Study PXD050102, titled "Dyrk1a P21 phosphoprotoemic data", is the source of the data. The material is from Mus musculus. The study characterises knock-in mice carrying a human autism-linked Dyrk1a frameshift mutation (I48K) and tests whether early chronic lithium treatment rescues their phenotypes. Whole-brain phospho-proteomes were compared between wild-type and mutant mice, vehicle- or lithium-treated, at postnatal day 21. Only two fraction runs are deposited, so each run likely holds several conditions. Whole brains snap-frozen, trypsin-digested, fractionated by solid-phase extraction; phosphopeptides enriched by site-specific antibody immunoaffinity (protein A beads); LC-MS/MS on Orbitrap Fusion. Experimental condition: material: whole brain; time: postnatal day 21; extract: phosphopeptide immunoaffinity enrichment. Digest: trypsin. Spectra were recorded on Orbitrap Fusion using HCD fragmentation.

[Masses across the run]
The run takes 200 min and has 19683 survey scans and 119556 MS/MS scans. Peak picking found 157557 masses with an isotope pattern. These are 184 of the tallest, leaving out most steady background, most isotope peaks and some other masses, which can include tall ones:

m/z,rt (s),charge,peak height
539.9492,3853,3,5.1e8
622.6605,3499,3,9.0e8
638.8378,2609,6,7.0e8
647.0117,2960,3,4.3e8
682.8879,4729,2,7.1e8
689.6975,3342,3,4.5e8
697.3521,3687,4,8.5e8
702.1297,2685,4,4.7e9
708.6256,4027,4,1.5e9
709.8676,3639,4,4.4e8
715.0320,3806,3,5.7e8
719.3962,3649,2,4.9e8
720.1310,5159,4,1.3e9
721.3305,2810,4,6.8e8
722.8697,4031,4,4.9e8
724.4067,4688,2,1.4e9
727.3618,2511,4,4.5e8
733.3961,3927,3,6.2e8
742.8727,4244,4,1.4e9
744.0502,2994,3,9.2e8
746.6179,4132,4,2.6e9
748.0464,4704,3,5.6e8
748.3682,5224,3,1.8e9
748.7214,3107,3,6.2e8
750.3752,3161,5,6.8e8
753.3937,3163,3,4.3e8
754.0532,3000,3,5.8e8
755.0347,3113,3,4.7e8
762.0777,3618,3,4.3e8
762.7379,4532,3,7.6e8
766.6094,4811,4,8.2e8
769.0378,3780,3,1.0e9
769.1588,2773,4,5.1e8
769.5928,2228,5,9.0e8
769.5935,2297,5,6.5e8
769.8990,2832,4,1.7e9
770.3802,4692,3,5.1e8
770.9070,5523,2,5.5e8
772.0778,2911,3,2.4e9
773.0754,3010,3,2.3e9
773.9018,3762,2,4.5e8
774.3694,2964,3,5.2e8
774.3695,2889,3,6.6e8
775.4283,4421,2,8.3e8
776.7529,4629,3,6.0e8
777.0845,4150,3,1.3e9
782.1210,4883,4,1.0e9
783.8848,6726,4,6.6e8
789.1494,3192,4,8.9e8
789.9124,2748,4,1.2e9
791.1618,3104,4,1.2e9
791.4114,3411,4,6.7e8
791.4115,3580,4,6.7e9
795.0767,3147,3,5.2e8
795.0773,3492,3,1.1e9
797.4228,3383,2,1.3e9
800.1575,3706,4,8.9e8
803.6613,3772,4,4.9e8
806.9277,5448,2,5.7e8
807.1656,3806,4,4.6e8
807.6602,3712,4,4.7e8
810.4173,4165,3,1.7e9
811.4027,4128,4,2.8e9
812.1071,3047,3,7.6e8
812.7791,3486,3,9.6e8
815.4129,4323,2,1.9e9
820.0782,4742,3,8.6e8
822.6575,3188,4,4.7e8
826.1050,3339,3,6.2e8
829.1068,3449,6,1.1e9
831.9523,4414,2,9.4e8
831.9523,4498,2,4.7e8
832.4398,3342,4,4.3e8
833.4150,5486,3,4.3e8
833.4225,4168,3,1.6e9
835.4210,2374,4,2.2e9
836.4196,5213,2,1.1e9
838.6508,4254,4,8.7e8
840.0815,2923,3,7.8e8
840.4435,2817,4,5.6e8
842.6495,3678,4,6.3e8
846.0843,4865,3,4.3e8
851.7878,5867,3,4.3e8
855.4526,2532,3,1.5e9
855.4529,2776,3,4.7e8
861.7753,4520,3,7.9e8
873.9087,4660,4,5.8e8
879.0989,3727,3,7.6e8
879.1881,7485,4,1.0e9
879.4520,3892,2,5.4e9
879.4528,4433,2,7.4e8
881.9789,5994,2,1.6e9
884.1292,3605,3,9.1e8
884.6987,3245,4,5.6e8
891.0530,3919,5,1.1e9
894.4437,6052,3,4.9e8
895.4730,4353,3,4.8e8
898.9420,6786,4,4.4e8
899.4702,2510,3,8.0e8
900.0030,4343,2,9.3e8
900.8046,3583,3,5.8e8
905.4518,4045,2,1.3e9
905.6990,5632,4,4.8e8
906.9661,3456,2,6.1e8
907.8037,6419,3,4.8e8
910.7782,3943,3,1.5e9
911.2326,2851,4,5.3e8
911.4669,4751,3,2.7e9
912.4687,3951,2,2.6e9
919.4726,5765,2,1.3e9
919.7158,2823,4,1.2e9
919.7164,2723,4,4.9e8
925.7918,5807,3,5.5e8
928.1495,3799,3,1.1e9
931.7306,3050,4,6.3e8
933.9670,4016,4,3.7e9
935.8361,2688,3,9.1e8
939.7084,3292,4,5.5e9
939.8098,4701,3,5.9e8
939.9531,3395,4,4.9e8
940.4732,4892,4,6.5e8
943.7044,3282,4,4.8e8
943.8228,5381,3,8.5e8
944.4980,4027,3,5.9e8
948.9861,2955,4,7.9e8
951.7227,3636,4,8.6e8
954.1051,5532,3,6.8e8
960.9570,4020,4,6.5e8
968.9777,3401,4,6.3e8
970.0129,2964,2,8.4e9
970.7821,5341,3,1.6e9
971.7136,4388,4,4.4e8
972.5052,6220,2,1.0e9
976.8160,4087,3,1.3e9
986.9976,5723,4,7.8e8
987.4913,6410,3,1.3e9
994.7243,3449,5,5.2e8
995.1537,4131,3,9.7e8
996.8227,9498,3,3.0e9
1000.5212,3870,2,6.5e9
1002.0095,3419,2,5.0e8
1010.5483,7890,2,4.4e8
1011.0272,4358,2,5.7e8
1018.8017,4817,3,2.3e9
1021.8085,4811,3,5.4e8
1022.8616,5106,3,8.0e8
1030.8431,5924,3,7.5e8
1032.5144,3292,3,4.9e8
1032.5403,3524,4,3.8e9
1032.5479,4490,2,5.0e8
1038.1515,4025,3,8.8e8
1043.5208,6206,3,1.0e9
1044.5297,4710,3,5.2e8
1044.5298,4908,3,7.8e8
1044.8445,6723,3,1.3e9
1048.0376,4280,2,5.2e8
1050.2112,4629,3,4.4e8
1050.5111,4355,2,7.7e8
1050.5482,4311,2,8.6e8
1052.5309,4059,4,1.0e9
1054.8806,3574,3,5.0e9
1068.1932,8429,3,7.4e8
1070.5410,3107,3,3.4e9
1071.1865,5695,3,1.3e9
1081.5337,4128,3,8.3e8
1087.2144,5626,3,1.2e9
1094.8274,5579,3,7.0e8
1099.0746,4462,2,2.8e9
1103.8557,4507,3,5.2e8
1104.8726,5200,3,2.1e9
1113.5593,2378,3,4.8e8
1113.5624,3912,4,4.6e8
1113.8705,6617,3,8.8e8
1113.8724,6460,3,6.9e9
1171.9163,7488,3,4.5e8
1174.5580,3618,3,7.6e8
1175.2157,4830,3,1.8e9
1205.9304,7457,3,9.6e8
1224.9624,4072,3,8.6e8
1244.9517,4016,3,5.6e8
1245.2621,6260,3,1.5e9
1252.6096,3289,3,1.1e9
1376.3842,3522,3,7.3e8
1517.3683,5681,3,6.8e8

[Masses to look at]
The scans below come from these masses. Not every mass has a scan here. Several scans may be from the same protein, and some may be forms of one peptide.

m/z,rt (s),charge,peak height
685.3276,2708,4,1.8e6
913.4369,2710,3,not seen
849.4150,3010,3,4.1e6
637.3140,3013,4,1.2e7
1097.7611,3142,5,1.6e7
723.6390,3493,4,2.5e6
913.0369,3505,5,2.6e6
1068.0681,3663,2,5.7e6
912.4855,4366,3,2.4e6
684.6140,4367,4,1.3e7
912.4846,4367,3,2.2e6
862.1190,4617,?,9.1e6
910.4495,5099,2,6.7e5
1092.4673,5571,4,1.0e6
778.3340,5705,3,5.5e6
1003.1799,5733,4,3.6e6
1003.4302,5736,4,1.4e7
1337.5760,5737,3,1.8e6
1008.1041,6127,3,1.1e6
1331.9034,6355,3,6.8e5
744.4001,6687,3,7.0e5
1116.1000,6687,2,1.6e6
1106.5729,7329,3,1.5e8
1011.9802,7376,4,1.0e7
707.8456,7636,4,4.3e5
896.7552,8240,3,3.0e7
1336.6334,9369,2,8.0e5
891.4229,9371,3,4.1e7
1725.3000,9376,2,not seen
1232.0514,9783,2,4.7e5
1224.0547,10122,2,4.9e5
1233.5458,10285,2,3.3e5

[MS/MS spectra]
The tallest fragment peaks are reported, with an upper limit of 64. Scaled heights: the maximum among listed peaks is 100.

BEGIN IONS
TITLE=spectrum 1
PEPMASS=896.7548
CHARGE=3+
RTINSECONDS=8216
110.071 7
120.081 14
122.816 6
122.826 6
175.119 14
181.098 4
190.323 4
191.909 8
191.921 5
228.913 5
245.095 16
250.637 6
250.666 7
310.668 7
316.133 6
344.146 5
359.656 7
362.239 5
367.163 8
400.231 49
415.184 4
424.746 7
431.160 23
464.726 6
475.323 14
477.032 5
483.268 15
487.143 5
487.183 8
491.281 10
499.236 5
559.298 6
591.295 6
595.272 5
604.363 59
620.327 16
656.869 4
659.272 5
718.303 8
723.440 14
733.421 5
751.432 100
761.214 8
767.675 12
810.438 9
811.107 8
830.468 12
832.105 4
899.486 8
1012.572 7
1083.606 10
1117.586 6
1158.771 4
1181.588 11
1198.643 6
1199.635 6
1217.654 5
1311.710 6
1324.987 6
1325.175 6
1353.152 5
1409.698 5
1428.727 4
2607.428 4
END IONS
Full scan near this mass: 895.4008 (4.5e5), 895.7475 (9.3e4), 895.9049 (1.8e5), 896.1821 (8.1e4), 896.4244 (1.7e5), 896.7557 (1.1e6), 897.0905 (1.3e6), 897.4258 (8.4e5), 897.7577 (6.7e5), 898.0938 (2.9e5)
Fragment ions:
110.071 H immonium
120.081 F immonium
175.119 y1
245.095 internal PM[Oxidation]
310.668 y5-H3PO4(2+)
316.133 internal PM[Oxidation]A
344.146 internal DLD
359.656 y5(2+)
362.239 b1
400.231 y3
415.184 internal ADLD
431.160 internal PM[Oxidation]AD
464.726 y7(2+)
475.323 b2
483.268 y4-H3PO4
499.236 y8-H3PO4(2+)
591.295 y10-H3PO4(2+)
604.363 b3
620.327 y5-H3PO4
659.272 internal PM[Oxidation]ADLD
718.303 y5
723.440 a4
733.421 b4-H2O
751.432 b4
830.468 b5-H2O
1117.586 b8-CH4SO
1181.588 b8
1409.698 b10
Candidate sequences:
#1 [TMTpro]-GIEFPM[Oxidation]ADLDALS[Phospho]PIHT[Phospho]PQR (99%)

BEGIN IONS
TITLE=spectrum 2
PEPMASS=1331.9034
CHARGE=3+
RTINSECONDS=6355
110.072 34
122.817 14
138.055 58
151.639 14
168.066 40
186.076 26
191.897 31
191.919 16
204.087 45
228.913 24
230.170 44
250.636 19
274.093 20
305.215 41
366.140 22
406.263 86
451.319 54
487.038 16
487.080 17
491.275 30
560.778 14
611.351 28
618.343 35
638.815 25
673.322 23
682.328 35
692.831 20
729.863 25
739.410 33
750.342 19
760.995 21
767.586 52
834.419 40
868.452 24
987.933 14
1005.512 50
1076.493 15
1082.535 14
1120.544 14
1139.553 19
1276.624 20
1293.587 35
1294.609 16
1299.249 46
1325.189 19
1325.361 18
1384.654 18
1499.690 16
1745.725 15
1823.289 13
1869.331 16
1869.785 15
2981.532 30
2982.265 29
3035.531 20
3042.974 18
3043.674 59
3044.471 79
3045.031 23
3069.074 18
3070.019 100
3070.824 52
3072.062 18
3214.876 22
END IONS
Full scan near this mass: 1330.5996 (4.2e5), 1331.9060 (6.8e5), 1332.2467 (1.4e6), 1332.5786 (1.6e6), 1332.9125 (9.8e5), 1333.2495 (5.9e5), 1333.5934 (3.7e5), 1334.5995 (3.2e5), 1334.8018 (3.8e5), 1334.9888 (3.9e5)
Fragment ions:
110.072 H immonium
305.215 tag ion
406.263 b1
451.319 y1
560.778 y6(2+)
611.351 y2
618.343 b3
638.815 b9(2+)
673.322 b10-H3PO4(2+)
692.831 y8(2+)
729.863 b11-H3PO4(2+)
739.410 y3
750.342 y9(2+)
834.419 b5
868.452 y4
1005.512 y5
1082.535 b7
1120.544 y6
1139.553 b8
1276.624 b9
1299.249 precursor-H3PO4(3+)
1384.654 y8
1499.690 y9
1745.725 y11
Candidate sequences:
#1 [TMTpro]-TPDTDFTGHS[Phospho]LFDSDVEMDDYTDHEQC[Carbamidomethyl]K[TMTpro] (95%)
#2 [TMTpro]-TPDTDFTGHSLFDS[Phospho]DVEMDDYTDHEQC[Carbamidomethyl]K[TMTpro] (5%)

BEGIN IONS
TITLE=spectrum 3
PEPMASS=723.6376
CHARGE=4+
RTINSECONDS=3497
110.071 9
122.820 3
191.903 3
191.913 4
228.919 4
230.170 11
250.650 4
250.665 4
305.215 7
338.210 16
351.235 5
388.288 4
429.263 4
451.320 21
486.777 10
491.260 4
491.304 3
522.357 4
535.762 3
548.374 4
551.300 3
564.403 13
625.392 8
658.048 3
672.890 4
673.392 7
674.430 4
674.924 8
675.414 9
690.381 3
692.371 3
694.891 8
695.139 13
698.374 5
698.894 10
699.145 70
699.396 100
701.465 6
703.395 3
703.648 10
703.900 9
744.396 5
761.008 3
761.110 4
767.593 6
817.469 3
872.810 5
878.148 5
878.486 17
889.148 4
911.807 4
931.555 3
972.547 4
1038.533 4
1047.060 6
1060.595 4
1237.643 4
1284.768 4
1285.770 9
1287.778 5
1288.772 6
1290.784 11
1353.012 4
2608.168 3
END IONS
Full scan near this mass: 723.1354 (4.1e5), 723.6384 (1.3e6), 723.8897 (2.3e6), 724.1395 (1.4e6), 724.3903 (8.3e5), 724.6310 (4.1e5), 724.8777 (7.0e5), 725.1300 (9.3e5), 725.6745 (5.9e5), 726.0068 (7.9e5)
Fragment ions:
110.071 H immonium
305.215 tag ion
338.210 b3(2+)
351.235 y3(2+)
429.263 b5-H3PO4(2+)
451.320 y1
486.777 b6-H3PO4(2+)
535.762 b6(2+)
551.300 b7-H3PO4(2+)
564.403 y2
675.414 b3
699.145 precursor-H3PO4(4+)
699.396 precursor-H3PO4(4+) 13C
701.465 y3
931.555 y5
972.547 b6-H3PO4
1047.060 b13-H3PO4(2+)
1060.595 y6
Candidate sequences:
#1 [TMTpro]-RVDLS[Phospho]DEEAK[TMTpro]ETEHLK[TMTpro] (99%)

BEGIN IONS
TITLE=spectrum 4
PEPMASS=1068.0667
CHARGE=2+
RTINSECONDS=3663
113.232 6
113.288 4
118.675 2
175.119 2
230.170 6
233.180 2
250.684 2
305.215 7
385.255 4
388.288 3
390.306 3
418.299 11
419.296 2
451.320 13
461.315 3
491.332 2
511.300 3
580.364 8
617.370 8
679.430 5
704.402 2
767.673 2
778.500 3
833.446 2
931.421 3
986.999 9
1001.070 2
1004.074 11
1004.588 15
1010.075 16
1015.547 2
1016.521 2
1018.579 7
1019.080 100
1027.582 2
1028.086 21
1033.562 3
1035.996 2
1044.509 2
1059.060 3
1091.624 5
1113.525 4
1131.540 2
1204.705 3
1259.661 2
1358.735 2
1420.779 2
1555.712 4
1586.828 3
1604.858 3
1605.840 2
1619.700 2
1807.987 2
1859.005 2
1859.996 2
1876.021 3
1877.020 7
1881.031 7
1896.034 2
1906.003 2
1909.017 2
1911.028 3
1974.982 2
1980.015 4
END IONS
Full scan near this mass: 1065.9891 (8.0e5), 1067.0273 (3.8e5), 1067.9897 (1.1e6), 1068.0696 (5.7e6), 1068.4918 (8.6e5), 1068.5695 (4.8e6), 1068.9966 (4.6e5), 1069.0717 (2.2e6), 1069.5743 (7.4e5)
Fragment ions:
305.215 tag ion
451.320 y1
461.315 b1
580.364 y2
617.370 b3-H3PO4
679.430 y3
704.402 b4-H3PO4
778.500 y4
833.446 b5-H3PO4
931.421 b5
1004.588 y6
1019.080 precursor-H3PO4(2+)
1033.562 b7-H3PO4
1044.509 b6
1059.060 precursor-H2O(2+)
1091.624 y7
1113.525 b7-H2O
1131.540 b7
1204.705 y8
1259.661 b9-H3PO4
1358.735 b10-H3PO4
1420.779 y10
1586.828 b12-H3PO4
Candidate sequences:
#1 [TMTpro]-RSS[Phospho]SELSPEVVEK[TMTpro] (55%)
#2 [TMTpro]-RS[Phospho]SSELSPEVVEK[TMTpro] (40%)

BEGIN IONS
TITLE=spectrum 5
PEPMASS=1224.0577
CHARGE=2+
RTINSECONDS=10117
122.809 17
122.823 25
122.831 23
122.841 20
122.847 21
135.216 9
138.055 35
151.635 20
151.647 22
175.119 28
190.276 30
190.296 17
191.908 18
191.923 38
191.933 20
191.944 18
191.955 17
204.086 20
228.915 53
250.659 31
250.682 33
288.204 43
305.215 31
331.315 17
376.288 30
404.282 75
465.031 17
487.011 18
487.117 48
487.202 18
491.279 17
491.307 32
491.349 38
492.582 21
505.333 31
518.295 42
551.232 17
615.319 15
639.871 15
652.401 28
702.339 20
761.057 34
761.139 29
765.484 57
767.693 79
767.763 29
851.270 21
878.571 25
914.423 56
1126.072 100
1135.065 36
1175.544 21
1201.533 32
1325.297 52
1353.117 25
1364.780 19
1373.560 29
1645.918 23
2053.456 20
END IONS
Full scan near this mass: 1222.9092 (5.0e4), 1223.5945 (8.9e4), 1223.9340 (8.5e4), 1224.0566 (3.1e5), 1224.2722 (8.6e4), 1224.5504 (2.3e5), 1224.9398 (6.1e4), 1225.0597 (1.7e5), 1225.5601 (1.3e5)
Fragment ions:
175.119 y1
288.204 y2
305.215 tag ion
376.288 a1
404.282 b1
505.333 b2
518.295 y4
652.401 b3
702.339 y6-H3PO4
765.484 b4
878.571 b5
914.423 y8-H3PO4
Candidate sequences:
#1 [TMTpro]-VTFLIGDSMS[Phospho]PDS[Phospho]DTELR (50%)
#2 [TMTpro]-VTFLIGDS[Phospho]MSPDS[Phospho]DTELR (40%)

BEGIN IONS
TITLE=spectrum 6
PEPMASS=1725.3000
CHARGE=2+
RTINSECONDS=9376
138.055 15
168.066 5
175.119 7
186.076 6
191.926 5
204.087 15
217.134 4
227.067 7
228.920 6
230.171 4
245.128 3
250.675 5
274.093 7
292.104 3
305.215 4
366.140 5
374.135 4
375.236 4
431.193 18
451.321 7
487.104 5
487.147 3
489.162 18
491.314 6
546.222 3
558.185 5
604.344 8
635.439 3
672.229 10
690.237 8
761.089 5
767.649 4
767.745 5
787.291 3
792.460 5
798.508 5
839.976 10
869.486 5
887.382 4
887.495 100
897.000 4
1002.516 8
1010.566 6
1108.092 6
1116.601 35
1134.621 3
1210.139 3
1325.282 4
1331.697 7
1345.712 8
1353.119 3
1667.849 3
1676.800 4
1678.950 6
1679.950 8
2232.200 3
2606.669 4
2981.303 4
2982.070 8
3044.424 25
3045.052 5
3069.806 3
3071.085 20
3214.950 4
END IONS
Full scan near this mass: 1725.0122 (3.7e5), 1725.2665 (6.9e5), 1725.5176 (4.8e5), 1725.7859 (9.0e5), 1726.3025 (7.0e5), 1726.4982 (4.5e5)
Fragment ions:
175.119 y1
217.134 internal PF-CO
227.067 b2-H3PO4
245.128 internal PF
305.215 tag ion
374.135 b3-H3PO4
375.236 y3
431.193 internal PFAD
489.162 b4-H3PO4
604.344 y5
690.237 b6-H3PO4
787.291 b7-H3PO4
792.460 internal PFK[TMTpro]D
869.486 y8-H2O
887.495 y8
897.000 y13(2+)
1002.516 y9
1010.566 y15(2+)
1108.092 y17-NH3(2+)
1116.601 y17(2+)
1331.697 y21(2+)
1678.950 y12
1679.950 y12 13C
2232.200 y17
Candidate sequences:
#1 [Acetyl]-S[Phospho]DFDSNPFADPDLNNPFK[TMTpro]DPSVTQVTR (98%)

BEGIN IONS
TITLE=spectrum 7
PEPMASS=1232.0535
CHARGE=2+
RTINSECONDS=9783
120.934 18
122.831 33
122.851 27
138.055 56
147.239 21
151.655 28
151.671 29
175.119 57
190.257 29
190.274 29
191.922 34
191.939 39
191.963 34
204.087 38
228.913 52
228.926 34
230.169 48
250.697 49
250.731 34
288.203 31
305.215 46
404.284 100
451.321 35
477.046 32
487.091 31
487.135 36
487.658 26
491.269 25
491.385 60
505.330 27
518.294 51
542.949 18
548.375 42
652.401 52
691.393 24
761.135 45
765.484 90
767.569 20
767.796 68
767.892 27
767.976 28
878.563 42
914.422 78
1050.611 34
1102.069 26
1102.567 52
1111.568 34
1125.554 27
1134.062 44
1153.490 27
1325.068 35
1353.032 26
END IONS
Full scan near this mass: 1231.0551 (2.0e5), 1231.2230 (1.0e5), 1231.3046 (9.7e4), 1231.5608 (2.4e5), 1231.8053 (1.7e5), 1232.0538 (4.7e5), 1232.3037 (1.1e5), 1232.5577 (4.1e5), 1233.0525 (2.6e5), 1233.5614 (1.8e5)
Fragment ions:
175.119 y1
288.203 y2
305.215 tag ion
404.284 b1
505.330 b2
518.294 y4
652.401 b3
765.484 b4
878.563 b5
914.422 y8-H3PO4
1050.611 b7
Candidate sequences:
#1 [TMTpro]-VTFLIGDSM[Oxidation]S[Phospho]PDS[Phospho]DTELR (65%)
#2 [TMTpro]-VTFLIGDS[Phospho]M[Oxidation]SPDS[Phospho]DTELR (20%)

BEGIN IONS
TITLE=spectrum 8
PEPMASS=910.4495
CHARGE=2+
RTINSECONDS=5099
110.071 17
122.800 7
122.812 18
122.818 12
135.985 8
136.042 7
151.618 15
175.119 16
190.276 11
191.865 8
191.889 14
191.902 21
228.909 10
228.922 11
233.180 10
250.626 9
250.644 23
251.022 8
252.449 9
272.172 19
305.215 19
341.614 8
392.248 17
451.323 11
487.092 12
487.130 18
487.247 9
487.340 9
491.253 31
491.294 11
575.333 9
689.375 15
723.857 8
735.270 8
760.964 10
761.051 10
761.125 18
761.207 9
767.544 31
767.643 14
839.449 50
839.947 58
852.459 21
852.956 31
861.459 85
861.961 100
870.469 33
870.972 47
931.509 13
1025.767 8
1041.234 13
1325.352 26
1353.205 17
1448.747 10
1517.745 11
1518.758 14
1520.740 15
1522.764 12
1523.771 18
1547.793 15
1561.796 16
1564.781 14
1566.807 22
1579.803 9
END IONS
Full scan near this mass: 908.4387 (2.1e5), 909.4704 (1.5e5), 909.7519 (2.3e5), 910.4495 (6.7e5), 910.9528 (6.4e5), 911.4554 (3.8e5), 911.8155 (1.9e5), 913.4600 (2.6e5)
Fragment ions:
175.119 y1
272.172 y2
305.215 tag ion
392.248 b1
575.333 y5
689.375 y6
861.459 precursor-H3PO4(2+)
861.961 precursor-H3PO4(2+) 13C
931.509 y8
1547.793 b12-H3PO4
Candidate sequences:
#1 [TMTpro]-SQTTS[Phospho]LENGVFPR (50%)
#2 [TMTpro]-SQTT[Phospho]SLENGVFPR (25%)
#3 [TMTpro]-SQT[Phospho]TSLENGVFPR (20%)

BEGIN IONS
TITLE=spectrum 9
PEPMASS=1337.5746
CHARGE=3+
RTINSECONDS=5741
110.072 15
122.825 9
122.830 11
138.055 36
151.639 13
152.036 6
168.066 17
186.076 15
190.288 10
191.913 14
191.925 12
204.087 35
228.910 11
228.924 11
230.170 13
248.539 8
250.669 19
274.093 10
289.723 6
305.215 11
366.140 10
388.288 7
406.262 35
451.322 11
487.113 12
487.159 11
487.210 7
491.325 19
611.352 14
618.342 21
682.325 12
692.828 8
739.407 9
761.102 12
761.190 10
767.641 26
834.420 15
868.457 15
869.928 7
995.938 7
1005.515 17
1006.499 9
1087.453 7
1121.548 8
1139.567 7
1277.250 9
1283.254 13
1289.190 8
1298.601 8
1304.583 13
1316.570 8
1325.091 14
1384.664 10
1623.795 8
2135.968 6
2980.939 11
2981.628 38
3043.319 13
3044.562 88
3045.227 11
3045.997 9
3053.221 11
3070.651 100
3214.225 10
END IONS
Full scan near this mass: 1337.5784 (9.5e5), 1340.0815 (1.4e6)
Fragment ions:
110.072 H immonium
305.215 tag ion
406.262 b1
451.322 y1
611.352 y2
618.342 b3
682.325 b10(2+)
692.828 y8(2+)
739.407 y3
834.420 b5
868.457 y4
869.928 b13(2+)
1005.515 y5
1087.453 y15-H3PO4(2+)
1121.548 b8-H2O
1139.567 b8
1304.583 precursor-H3PO4(3+)
1384.664 y8
1623.795 b12
Candidate sequences:
#1 [TMTpro]-TPDTDFTGHSLFDS[Phospho]DVEM[Oxidation]DDYTDHEQC[Carbamidomethyl]K[TMTpro] via the M+1 peak (90%)

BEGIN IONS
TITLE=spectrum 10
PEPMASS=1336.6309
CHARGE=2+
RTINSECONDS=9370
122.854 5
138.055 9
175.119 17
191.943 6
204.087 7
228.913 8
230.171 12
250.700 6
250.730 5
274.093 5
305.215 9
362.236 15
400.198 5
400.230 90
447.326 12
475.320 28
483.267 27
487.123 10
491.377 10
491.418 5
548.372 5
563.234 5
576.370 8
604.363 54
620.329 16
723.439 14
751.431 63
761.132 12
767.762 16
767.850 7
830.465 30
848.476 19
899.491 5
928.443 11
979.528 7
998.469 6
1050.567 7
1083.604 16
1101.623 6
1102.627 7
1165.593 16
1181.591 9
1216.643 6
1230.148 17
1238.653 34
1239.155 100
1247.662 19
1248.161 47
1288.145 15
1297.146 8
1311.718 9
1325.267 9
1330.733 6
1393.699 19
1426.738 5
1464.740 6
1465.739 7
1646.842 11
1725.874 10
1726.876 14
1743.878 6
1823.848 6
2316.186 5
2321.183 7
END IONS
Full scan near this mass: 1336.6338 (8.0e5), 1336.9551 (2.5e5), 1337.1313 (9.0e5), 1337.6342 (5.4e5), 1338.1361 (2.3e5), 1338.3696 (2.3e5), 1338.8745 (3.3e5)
Relative to scan 1, the neutral mass is about 16.00 Da lighter. Recurring here: that scan's b1, b2, b3, b4, y1 and y3. Moved by the same mass: scan 1's b8 to 1165.593, b10 to 1393.699.
Fragment ions:
175.119 y1
305.215 tag ion
362.236 b1
400.230 y3
447.326 a2
475.320 b2
483.267 y4-H3PO4
563.234 y4-H2O
576.370 a3
604.363 b3
620.329 y5-H3PO4
723.439 a4
751.431 b4
928.443 y7
979.528 b6
1050.567 b7
1165.593 b8
1181.591 y10-H3PO4
1393.699 b10
1464.740 b11
1465.739 b11 13C
1646.842 b13-H3PO4
1823.848 b14-H2O
Candidate sequences:
#1 [TMTpro]-GIEFPMADLDALS[Phospho]PIHT[Phospho]PQR (99%)

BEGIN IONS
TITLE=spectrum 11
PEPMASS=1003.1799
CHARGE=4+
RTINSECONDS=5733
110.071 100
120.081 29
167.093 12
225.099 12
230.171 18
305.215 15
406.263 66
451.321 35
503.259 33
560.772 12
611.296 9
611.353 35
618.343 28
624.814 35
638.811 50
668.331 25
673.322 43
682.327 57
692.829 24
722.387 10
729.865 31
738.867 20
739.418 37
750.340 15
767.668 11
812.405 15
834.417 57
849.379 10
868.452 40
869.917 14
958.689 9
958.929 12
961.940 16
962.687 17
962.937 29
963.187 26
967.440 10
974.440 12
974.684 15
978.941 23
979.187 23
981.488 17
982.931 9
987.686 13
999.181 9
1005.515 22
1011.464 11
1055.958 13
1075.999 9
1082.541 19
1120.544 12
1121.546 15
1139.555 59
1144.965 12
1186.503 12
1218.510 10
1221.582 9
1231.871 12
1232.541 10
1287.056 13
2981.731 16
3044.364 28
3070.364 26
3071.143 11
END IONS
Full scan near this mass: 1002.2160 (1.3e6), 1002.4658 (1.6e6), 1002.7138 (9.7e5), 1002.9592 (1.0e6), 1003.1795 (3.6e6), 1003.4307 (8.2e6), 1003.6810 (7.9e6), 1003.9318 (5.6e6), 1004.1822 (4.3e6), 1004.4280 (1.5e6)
Relative to scan 2, the neutral mass is about 16.00 Da heavier. The peaks in common include scan 2's y1, y2, y4, y5, y6, y6(2+), y8(2+) and y9(2+).
Fragment ions:
110.071 H immonium
120.081 F immonium
225.099 internal HS
305.215 tag ion
406.263 b1
451.321 y1
503.259 y5(2+)
560.772 y6(2+)
611.296 y7(2+)
611.353 y2
618.343 b3
638.811 b9(2+)
673.322 b10-H2O(2+)
682.327 b10(2+)
692.829 y8(2+)
722.387 y3-NH3
729.865 b11-H2O(2+)
738.867 b11(2+)
750.340 y9(2+)
812.405 b12(2+)
834.417 b5
868.452 y4
869.917 b13(2+)
961.940 b15-H3PO4(2+)
981.488 b6
1005.515 y5
1075.999 b17-H3PO4(2+)
1082.541 b7
1120.544 y6
1121.546 b8-H2O
1139.555 b8
1144.965 y16-H3PO4(2+)
1218.510 y17-H3PO4(2+)
1221.582 y7
Candidate sequences:
#1 [TMTpro]-TPDTDFTGHSLFDS[Phospho]DVEM[Oxidation]DDYTDHEQC[Carbamidomethyl]K[TMTpro] (99%)

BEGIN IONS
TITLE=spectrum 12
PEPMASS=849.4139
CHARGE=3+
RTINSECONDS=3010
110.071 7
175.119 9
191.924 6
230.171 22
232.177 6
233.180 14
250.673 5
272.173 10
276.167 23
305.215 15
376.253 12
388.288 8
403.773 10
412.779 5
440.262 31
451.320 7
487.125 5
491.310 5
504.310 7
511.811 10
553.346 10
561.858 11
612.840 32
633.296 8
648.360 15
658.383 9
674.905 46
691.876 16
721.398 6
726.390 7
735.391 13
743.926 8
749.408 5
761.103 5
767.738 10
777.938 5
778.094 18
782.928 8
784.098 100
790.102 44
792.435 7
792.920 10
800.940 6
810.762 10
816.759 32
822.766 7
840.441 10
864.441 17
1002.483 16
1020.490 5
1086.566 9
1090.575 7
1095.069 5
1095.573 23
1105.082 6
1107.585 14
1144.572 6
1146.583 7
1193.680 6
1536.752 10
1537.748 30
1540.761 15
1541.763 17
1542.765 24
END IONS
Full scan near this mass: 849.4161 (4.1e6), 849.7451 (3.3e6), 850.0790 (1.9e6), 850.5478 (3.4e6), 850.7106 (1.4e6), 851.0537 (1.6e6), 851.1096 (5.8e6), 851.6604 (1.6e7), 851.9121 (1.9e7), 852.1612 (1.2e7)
Fragment ions:
110.071 H immonium
175.119 y1
272.173 y2
305.215 tag ion
376.253 b1
440.262 y4
504.310 b2
553.346 y5
561.858 y7(2+)
648.360 b4
674.905 y9(2+)
749.408 b5
792.920 y11-H3PO4(2+)
816.759 precursor-H3PO4(3+)
864.441 b6
Candidate sequences:
#1 [TMTpro]-AQSGTDS[Phospho]S[Phospho]PEHK[TMTpro]IPAPR (99%)

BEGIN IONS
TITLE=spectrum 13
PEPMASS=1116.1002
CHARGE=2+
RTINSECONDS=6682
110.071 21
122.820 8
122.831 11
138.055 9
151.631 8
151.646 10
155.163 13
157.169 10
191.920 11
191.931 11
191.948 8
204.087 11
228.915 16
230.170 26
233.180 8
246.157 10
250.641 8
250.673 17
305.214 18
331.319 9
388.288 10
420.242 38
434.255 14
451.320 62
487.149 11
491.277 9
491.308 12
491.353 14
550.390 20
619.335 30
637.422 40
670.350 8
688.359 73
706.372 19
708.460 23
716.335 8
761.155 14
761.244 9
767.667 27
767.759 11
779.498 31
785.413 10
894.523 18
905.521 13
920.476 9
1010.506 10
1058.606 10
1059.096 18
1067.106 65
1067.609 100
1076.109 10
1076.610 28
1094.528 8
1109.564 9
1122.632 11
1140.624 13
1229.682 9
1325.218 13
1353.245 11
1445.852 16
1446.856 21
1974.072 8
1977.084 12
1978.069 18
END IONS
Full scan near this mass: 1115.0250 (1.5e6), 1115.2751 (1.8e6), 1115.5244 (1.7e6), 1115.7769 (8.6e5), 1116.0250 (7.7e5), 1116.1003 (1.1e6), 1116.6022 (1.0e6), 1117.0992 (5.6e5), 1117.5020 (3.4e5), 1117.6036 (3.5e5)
Fragment ions:
305.214 tag ion
420.242 b1
451.320 y1
491.277 b2
550.390 y2
619.335 b3
637.422 y3
688.359 b4-H3PO4
708.460 y4
779.498 y5
785.413 b5-H3PO4
894.523 y6
1067.106 precursor-H3PO4(2+)
1067.609 precursor-H3PO4(2+) 13C
1109.564 b7
1122.632 y8
1140.624 b8-H3PO4
1445.852 y11
1446.856 y11 13C
Candidate sequences:
#1 [TMTpro]-DAQS[Phospho]PLLEVDAASVK[TMTpro] (99%)

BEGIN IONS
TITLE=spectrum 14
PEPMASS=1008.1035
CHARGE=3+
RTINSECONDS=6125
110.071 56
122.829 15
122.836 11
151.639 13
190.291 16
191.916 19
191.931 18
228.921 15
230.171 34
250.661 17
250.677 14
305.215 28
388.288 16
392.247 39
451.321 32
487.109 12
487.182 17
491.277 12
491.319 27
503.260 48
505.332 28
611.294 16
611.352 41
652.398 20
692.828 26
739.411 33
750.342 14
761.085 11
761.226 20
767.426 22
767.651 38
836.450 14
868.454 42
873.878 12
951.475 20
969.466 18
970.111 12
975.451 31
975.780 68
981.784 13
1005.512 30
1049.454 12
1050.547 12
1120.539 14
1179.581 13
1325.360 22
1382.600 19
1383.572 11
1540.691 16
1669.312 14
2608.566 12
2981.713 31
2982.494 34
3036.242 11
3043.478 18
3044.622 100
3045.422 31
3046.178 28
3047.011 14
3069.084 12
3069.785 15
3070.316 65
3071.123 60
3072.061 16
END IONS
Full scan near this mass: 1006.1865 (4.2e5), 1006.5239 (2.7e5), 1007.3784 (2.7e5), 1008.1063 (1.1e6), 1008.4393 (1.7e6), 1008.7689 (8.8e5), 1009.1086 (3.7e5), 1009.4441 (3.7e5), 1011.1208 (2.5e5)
Compared with scan 2, the neutral mass is about 971.40 Da lighter. Shared peaks include scan 2's y1, y2, y3, y4, y5, y6, y8(2+) and y9(2+).
Fragment ions:
110.071 H immonium
305.215 tag ion
392.247 b1
451.321 y1
503.260 y5(2+)
505.332 b2
611.294 y7(2+)
611.352 y2
652.398 b3
692.828 y8(2+)
739.411 y3
750.342 y9(2+)
767.426 b4
836.450 b5-H3PO4
868.454 y4
951.475 b6-H3PO4
975.451 precursor-H3PO4(3+)
975.780 precursor-H3PO4(3+) 13C
1005.512 y5
1049.454 b6
1050.547 b7-H3PO4
1120.539 y6
1179.581 b8-H3PO4
1540.691 b11-H3PO4
Candidate sequences:
#1 [TMTpro]-SLFDS[Phospho]DVEMDDYTDHEQC[Carbamidomethyl]K[TMTpro] (99%)

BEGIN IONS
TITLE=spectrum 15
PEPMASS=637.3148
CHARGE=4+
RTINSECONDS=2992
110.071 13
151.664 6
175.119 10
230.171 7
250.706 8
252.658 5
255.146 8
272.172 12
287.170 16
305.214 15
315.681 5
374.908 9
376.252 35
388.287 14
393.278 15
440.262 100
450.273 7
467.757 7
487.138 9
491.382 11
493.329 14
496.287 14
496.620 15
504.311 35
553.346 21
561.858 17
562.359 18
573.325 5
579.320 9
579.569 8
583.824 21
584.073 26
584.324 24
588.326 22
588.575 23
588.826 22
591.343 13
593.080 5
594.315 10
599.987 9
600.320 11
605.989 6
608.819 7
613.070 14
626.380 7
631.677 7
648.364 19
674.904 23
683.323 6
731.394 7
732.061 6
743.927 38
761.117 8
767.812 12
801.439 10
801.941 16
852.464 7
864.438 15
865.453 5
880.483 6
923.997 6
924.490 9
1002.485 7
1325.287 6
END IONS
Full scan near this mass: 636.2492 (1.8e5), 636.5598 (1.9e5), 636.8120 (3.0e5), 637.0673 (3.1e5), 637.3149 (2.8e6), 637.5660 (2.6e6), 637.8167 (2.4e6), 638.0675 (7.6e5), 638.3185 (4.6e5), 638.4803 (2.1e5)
Same neutral mass as scan 12, in a different charge state and at about the same time. Shared peaks include scan 12's b4, b6, y1, y2, y4, y5, y7(2+) and y9(2+).
Fragment ions:
110.071 H immonium
175.119 y1
255.146 y2-NH3
272.172 y2
305.214 tag ion
374.908 y7(3+)
376.252 b1
440.262 y4
450.273 y9(3+)
493.329 y6(2+)
504.311 b2
553.346 y5
561.858 y7(2+)
562.359 y7(2+) 13C
591.343 b3
626.380 y8(2+)
648.364 b4
674.904 y9(2+)
731.394 b5-H2O
864.438 b6
Candidate sequences:
#1 [TMTpro]-AQSGTDS[Phospho]S[Phospho]PEHK[TMTpro]IPAPR (90%)
#2 [TMTpro]-AQSGT[Phospho]DSS[Phospho]PEHK[TMTpro]IPAPR (5%)

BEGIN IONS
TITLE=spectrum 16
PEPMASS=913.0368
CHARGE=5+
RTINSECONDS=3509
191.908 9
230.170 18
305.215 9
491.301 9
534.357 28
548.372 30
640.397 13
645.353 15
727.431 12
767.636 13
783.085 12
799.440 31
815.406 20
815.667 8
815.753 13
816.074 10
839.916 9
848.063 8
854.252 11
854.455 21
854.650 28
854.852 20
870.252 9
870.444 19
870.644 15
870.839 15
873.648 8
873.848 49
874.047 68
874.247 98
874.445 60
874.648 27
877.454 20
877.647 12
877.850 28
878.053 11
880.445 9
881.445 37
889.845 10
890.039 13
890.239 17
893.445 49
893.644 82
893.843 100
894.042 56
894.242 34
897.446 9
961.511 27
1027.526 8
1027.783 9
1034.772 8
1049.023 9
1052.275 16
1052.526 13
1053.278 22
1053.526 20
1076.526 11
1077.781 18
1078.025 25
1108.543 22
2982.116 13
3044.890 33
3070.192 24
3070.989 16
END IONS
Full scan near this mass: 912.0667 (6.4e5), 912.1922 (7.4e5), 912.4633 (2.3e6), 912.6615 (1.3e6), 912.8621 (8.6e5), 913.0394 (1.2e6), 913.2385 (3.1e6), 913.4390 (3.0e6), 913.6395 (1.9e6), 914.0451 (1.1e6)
Fragment ions:
305.215 tag ion
534.357 y4(2+)
548.372 y2
640.397 y6(2+)
727.431 y8(2+)
799.440 b10(2+)
848.063 y16(3+)
893.445 precursor-H3PO4(5+)
893.644 precursor-H3PO4(5+) 13C
893.843 precursor-H3PO4(5+) 13C2
894.042 precursor-H3PO4(5+) 13C3
961.511 b14-H3PO4(2+)
1108.543 b8
Candidate sequences:
#1 [TMTpro]-SGSSQELDGK[TMTpro]PSAS[Phospho]PQERS[Phospho]ES[Phospho]DSSPDSK[TMTpro]PK[TMTpro] (40%)
#2 [TMTpro]-SGSSQELDGK[TMTpro]PS[Phospho]ASPQERS[Phospho]ES[Phospho]DSSPDSK[TMTpro]PK[TMTpro] (5%)
#3 [TMTpro]-SGSSQELDGK[TMTpro]PSAS[Phospho]PQERSES[Phospho]DSS[Phospho]PDSK[TMTpro]PK[TMTpro] (5%)
#4 [TMTpro]-SGSSQELDGK[TMTpro]PS[Phospho]AS[Phospho]PQERS[Phospho]ESDSSPDSK[TMTpro]PK[TMTpro] (5%)

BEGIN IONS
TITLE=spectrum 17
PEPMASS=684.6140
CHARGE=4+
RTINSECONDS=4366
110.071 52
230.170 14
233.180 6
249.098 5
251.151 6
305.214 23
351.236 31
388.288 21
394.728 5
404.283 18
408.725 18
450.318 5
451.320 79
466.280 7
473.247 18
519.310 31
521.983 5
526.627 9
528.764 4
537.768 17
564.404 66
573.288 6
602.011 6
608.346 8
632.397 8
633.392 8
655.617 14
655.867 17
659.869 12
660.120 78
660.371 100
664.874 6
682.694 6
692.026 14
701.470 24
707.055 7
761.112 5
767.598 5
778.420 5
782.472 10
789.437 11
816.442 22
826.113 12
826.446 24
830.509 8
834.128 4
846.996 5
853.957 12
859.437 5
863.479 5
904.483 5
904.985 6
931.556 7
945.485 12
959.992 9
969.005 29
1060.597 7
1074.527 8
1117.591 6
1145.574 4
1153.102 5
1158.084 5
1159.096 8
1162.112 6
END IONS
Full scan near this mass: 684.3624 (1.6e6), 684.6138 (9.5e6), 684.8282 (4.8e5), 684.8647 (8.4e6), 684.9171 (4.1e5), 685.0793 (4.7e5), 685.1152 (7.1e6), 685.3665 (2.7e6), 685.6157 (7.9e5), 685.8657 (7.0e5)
Relative to scan 3, this peptide measures about 156.09 Da lighter. Shared peaks include scan 3's y1, y2, y3, y3(2+), y5 and y6. Shifted by that mass: scan 3's b3 to 519.310 (b2 here).
Fragment ions:
110.071 H immonium
251.151 internal HL
305.214 tag ion
351.236 y3(2+)
404.283 b1
451.320 y1
466.280 y5(2+)
519.310 b2
521.983 y8(3+)
564.404 y2
632.397 b3
633.392 internal EAK[TMTpro]
660.120 precursor-H3PO4(4+)
660.371 precursor-H3PO4(4+) 13C
701.470 y3
782.472 y8(2+)
789.437 b9-H3PO4(2+)
816.442 b5-H3PO4
830.509 y4
846.996 y9(2+)
853.957 b10-H3PO4(2+)
904.483 b11-H3PO4(2+)
904.985 b11-H3PO4(2+) 13C
931.556 y5
945.485 b6-H3PO4
969.005 b12-H3PO4(2+)
1060.597 y6
1074.527 b7-H3PO4
1117.591 y14-H3PO4(2+)
1145.574 b8-H3PO4
Candidate sequences:
#1 [TMTpro]-VDLS[Phospho]DEEAK[TMTpro]ETEHLK[TMTpro] (99%)

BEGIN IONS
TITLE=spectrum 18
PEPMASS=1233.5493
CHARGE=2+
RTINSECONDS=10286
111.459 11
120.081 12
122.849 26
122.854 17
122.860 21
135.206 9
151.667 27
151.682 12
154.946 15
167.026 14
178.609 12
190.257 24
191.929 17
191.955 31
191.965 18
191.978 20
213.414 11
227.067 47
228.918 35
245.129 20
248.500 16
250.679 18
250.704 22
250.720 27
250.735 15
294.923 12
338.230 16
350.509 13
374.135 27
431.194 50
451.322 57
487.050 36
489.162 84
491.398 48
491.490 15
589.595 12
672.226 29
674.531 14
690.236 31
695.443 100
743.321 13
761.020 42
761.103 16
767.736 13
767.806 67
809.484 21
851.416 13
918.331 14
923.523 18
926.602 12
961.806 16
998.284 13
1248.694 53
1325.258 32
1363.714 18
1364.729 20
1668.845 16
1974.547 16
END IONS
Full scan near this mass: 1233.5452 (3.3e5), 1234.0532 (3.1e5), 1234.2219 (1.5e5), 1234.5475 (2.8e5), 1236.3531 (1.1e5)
Fragment ions:
120.081 F immonium
227.067 b2-H3PO4
374.135 b3-H3PO4
431.194 internal PFAD
451.322 y1
489.162 b4-H3PO4
690.236 b6-H3PO4
695.443 y3
809.484 y4
923.523 y5
1248.694 y8
1363.714 y9
1364.729 y9 13C
Candidate sequences:
#1 [Acetyl]-S[Phospho]DFDSNPFADPDLNNPFK[TMTpro] (99%)

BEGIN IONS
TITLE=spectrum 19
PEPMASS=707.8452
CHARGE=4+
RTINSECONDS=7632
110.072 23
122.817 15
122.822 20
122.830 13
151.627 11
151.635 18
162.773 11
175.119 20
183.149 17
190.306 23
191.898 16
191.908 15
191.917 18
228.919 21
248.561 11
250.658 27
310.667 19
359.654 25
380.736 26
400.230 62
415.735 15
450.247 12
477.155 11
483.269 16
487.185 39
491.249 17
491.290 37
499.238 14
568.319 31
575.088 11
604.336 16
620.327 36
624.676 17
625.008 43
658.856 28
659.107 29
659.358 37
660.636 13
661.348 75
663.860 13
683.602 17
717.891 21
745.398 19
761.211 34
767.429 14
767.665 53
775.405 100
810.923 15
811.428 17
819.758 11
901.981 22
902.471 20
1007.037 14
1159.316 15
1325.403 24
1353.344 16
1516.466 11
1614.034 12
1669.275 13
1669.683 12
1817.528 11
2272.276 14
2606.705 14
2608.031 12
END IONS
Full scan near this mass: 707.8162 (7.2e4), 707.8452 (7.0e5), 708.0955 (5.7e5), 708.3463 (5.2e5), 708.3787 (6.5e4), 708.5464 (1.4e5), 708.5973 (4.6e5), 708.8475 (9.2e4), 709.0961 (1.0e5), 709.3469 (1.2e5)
Against scan 1, this peptide measures about 140.11 Da heavier. The peaks in common include that scan's y1, y3 and y5(2+).
Fragment ions:
110.072 H immonium
175.119 y1
310.667 y5-H3PO4(2+)
359.654 y5(2+)
380.736 b4(2+)
400.230 y3
415.735 y7-H3PO4(2+)
483.269 y4-H3PO4
499.238 y8-H3PO4(2+)
568.319 b7(2+)
620.327 y5-H3PO4
661.348 b9(2+)
717.891 b10(2+)
775.405 b11(2+)
810.923 b12(2+)
811.428 b12(2+) 13C
901.981 b14-H3PO4(2+)
1007.037 b16-H3PO4(2+)
Candidate sequences:
#1 [TMTpro]-RGIEFPMADLDALS[Phospho]PIHT[Phospho]PQR (99%)

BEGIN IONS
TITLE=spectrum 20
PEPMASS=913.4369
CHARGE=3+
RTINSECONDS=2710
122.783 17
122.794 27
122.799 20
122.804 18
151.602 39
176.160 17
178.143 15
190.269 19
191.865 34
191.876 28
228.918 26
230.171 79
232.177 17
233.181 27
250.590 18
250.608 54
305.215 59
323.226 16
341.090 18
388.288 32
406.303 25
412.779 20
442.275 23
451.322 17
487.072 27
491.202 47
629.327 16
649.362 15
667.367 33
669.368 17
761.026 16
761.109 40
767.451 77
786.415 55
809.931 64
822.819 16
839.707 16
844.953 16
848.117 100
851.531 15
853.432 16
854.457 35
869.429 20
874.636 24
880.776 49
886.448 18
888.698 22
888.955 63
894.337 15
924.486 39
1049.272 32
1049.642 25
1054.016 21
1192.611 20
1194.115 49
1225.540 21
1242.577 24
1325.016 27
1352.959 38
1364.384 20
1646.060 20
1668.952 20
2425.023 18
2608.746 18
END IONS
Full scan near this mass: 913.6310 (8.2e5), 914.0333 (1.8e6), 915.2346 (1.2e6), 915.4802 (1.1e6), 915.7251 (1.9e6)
Fragment ions:
305.215 tag ion
442.275 b1
667.367 y9(2+)
786.415 y7
809.931 y12(2+)
880.776 precursor-H3PO4(3+)
Candidate sequences:
#1 [TMTpro]-HS[Phospho]LSGSS[Phospho]PGMK[TMTpro]DTPQTPSR (15%)
#2 [TMTpro]-HS[Phospho]LSGS[Phospho]SPGMK[TMTpro]DTPQTPSR (15%)
#3 [TMTpro]-HS[Phospho]LS[Phospho]GSSPGMK[TMTpro]DTPQTPSR (15%)
#4 [TMTpro]-HSLS[Phospho]GSS[Phospho]PGMK[TMTpro]DTPQTPSR (5%)

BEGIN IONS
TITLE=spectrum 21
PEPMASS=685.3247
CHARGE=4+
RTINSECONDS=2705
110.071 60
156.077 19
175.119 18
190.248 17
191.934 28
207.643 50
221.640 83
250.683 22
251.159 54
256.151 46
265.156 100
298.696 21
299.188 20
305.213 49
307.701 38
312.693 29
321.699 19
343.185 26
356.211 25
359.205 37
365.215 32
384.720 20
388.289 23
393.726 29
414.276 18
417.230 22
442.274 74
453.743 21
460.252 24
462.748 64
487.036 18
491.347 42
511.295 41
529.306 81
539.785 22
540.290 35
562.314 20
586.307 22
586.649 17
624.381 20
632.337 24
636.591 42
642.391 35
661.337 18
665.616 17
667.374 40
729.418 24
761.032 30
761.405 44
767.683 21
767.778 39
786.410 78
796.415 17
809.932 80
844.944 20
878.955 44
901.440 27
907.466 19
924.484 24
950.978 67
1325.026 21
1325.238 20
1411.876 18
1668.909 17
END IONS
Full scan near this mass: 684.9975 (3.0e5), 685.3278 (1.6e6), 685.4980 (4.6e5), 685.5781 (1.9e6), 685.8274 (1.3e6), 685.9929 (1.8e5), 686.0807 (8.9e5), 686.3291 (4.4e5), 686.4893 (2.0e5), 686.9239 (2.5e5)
Fragment ions:
110.071 H immonium
175.119 y1
221.640 b1(2+)
256.151 b2-H2O(2+)
265.156 b2(2+)
305.213 tag ion
312.693 b3-H2O(2+)
321.699 b3(2+)
343.185 y6(2+)
356.211 b4-H2O(2+)
359.205 y3
365.215 b4(2+)
384.720 b5-H2O(2+)
393.726 b5(2+)
414.276 a1
442.274 b1
460.252 y4
511.295 b2-H2O
529.306 b2
540.290 y12(3+)
624.381 b3-H2O
642.391 b3
667.374 y9(2+)
729.418 b4
761.405 y11(2+)
786.410 y7
809.932 y12(2+)
901.440 y8
Candidate sequences:
#1 [TMTpro]-HSLSGS[Phospho]S[Phospho]PGMK[TMTpro]DTPQTPSR (85%)
#2 [TMTpro]-HSLS[Phospho]GSS[Phospho]PGMK[TMTpro]DTPQTPSR (10%)

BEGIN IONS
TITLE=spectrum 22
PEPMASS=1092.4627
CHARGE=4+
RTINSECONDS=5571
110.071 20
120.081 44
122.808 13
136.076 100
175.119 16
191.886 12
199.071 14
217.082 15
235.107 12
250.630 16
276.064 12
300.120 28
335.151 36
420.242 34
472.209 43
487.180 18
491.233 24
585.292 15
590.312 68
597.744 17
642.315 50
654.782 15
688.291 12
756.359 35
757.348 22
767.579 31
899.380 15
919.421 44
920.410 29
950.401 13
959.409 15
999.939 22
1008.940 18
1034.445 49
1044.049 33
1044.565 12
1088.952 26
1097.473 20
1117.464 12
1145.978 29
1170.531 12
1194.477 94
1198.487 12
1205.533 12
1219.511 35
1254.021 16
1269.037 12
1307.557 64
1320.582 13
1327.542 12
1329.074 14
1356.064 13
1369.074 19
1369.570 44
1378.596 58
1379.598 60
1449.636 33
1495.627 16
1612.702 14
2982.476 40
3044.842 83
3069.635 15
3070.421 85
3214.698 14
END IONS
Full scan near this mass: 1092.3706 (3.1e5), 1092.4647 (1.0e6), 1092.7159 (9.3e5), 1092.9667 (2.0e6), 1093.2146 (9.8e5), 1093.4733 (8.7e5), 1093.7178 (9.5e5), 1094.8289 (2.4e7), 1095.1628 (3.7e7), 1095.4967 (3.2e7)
Fragment ions:
110.071 H immonium
120.081 F immonium
136.076 Y immonium
175.119 y1
199.071 internal SE-H2O
217.082 internal SE
235.107 internal FS
276.064 internal C[Carbamidomethyl]D
335.151 y2
420.242 b1
472.209 y3
585.292 y4
590.312 b3-H3PO4
597.744 y9(2+)
642.315 y5
688.291 b3
756.359 y6
899.380 b5
919.421 y7
950.401 b15-H2O(2+)
959.409 b15(2+)
999.939 b16-H2O(2+)
1008.940 b16(2+)
1034.445 y8
1088.952 b17(2+)
1117.464 b18(2+)
1145.978 b19(2+)
1170.531 b20-H3PO4(2+)
1194.477 y9
1198.487 b8-H2O
1219.511 b20(2+)
1254.021 b21-H2O(2+)
1269.037 y22(2+)
1307.557 y10
1327.542 b22(2+)
1329.074 b23-H3PO4(2+)
1369.074 b23-H2O(2+)
1369.570 b23-NH3(2+)
1378.596 y11
1379.598 y11 13C
1449.636 y12
1612.702 y13
Candidate sequences:
#1 [TMTpro]-DTS[Phospho]PNSETSTSTTHSVC[Carbamidomethyl]GGFSETYAALC[Carbamidomethyl]DYNGLHC[Carbamidomethyl]R (80%)
#2 [TMTpro]-DT[Phospho]SPNSETSTSTTHSVC[Carbamidomethyl]GGFSETYAALC[Carbamidomethyl]DYNGLHC[Carbamidomethyl]R (15%)

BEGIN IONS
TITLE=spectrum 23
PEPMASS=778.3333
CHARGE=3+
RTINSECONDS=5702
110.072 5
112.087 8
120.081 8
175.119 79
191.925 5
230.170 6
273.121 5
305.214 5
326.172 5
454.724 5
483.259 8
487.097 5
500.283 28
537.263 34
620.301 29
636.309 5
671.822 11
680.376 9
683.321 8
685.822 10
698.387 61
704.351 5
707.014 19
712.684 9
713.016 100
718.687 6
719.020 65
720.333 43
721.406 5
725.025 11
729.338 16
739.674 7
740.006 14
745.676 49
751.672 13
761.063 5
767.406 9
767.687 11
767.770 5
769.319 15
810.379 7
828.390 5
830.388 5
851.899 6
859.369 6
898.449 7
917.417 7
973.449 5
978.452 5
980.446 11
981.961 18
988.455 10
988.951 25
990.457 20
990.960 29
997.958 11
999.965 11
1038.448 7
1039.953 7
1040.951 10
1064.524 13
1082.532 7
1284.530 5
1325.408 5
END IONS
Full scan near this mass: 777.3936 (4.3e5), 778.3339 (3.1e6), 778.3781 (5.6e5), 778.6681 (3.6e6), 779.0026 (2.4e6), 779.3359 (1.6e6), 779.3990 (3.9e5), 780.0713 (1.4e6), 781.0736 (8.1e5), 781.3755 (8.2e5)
Fragment ions:
112.087 R-NH3 immonium
120.081 F immonium
175.119 y1
273.121 y2-NH3
305.214 tag ion
326.172 internal PLD
483.259 y4-NH3
500.283 y4
537.263 b6(2+)
620.301 b8-H3PO4(2+)
680.376 y6-H2O
683.321 b3
685.822 b9-H3PO4(2+)
698.387 y6
745.676 precursor-H3PO4(3+)
767.406 y7-H3PO4
769.319 b10-H3PO4(2+)
830.388 b4
898.449 y8-H3PO4
917.417 b5
973.449 b14-H3PO4(2+)
Candidate sequences:
#1 [TMTpro]-MSC[Carbamidomethyl]FSRPS[Phospho]MS[Phospho]PTPLDR (95%)

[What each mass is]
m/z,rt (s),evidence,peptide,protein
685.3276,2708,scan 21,[TMTpro]-HSLSGS[Phospho]S[Phospho]PGMK[TMTpro]DTPQTPSR (site uncertain),Srrm2
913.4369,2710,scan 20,[TMTpro]-HS[Phospho]LSGSS[Phospho]PGMK[TMTpro]DTPQTPSR (only a guess),"Srrm2, if the peptide is right"
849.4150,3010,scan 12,[TMTpro]-AQSGTDS[Phospho]S[Phospho]PEHK[TMTpro]IPAPR,Srrm2
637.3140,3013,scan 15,[TMTpro]-AQSGTDS[Phospho]S[Phospho]PEHK[TMTpro]IPAPR (site uncertain),Srrm2
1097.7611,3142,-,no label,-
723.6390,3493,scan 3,[TMTpro]-RVDLS[Phospho]DEEAK[TMTpro]ETEHLK[TMTpro],Pold3
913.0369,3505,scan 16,[TMTpro]-SGSSQELDGK[TMTpro]PSAS[Phospho]PQERS[Phospho]ES[Phospho]DSSPDSK[TMTpro]PK[TMTpro] (only a guess),"Srrm2, if the peptide is right"
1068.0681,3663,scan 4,[TMTpro]-RSS[Phospho]SELSPEVVEK[TMTpro] (site uncertain),Srrm2
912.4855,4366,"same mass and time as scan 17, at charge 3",[TMTpro]-VDLS[Phospho]DEEAK[TMTpro]ETEHLK[TMTpro],Pold3
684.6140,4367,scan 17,[TMTpro]-VDLS[Phospho]DEEAK[TMTpro]ETEHLK[TMTpro],Pold3
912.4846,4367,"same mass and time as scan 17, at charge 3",[TMTpro]-VDLS[Phospho]DEEAK[TMTpro]ETEHLK[TMTpro],Pold3
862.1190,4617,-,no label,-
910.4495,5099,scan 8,[TMTpro]-SQTTS[Phospho]LENGVFPR (site uncertain),Fnip1
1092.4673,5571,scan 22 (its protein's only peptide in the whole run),[TMTpro]-DTS[Phospho]PNSETSTSTTHSVC[Carbamidomethyl]GGFSETYAALC[Carbamidomethyl]DYNGLHC[Carbamidomethyl]R (site uncertain),Carmil3 (rests on one peptide)
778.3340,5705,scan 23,[TMTpro]-MSC[Carbamidomethyl]FSRPS[Phospho]MS[Phospho]PTPLDR,Srrm2
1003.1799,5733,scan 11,[TMTpro]-TPDTDFTGHSLFDS[Phospho]DVEM[Oxidation]DDYTDHEQC[Carbamidomethyl]K[TMTpro],Faxc
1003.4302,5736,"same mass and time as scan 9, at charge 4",[TMTpro]-TPDTDFTGHSLFDS[Phospho]DVEM[Oxidation]DDYTDHEQC[Carbamidomethyl]K[TMTpro] via the M+1 peak,Faxc
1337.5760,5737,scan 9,[TMTpro]-TPDTDFTGHSLFDS[Phospho]DVEM[Oxidation]DDYTDHEQC[Carbamidomethyl]K[TMTpro] via the M+1 peak,Faxc
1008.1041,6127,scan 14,[TMTpro]-SLFDS[Phospho]DVEMDDYTDHEQC[Carbamidomethyl]K[TMTpro],Faxc
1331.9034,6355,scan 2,[TMTpro]-TPDTDFTGHS[Phospho]LFDSDVEMDDYTDHEQC[Carbamidomethyl]K[TMTpro] (site uncertain),Faxc
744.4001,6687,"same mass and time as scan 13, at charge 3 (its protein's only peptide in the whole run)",[TMTpro]-DAQS[Phospho]PLLEVDAASVK[TMTpro],Tasor (rests on one peptide)
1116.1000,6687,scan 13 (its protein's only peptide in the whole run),[TMTpro]-DAQS[Phospho]PLLEVDAASVK[TMTpro],Tasor (rests on one peptide)
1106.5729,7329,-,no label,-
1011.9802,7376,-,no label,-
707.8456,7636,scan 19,[TMTpro]-RGIEFPMADLDALS[Phospho]PIHT[Phospho]PQR,Tom1l2
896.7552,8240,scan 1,[TMTpro]-GIEFPM[Oxidation]ADLDALS[Phospho]PIHT[Phospho]PQR,Tom1l2
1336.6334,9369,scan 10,[TMTpro]-GIEFPMADLDALS[Phospho]PIHT[Phospho]PQR,Tom1l2
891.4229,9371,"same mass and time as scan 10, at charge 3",[TMTpro]-GIEFPMADLDALS[Phospho]PIHT[Phospho]PQR,Tom1l2
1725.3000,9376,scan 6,[Acetyl]-S[Phospho]DFDSNPFADPDLNNPFK[TMTpro]DPSVTQVTR,Scamp1
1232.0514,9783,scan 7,[TMTpro]-VTFLIGDSM[Oxidation]S[Phospho]PDS[Phospho]DTELR (site uncertain),Fnip1
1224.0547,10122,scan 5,[TMTpro]-VTFLIGDSMS[Phospho]PDS[Phospho]DTELR (site uncertain),Fnip1
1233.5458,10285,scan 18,[Acetyl]-S[Phospho]DFDSNPFADPDLNNPFK[TMTpro],Scamp1

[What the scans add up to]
- Scans 1, 10 and 19: 2 peptides of TOM1-like protein 2 (Tom1l2, Q5SRX1). These scans cover residues 147-167 of its 507 residues.
- Scans 2, 9, 11 and 14: 2 peptides of Failed axon connections homolog (Faxc, Q3UMF9). These scans cover residues 382-409 of its 409 residues.
- Scans 3 and 17: 2 peptides of DNA polymerase delta subunit 3 (Pold3, Q9EQ28). These scans cover residues 302-317 of its 462 residues.
- Scans 4, 12, 15, 21 and 23: 4 peptides of Serine/arginine repetitive matrix protein 2 (Srrm2, Q8BTI8). These scans cover residues 1337-1349, 1413-1431, 1570-1586 and 2066-2081 of its 2703 residues. Scans 16 and 20 may belong here too.
- Scans 5, 7 and 8: 2 peptides of Folliculin-interacting protein 1 (Fnip1, Q68FD7). These scans cover residues 292-304 and 751-768 of its 1165 residues.
- Scans 6 and 18: 2 peptides of Secretory carrier-associated membrane protein 1 (Scamp1, Q8K021). These scans cover residues 2-28 of its 338 residues.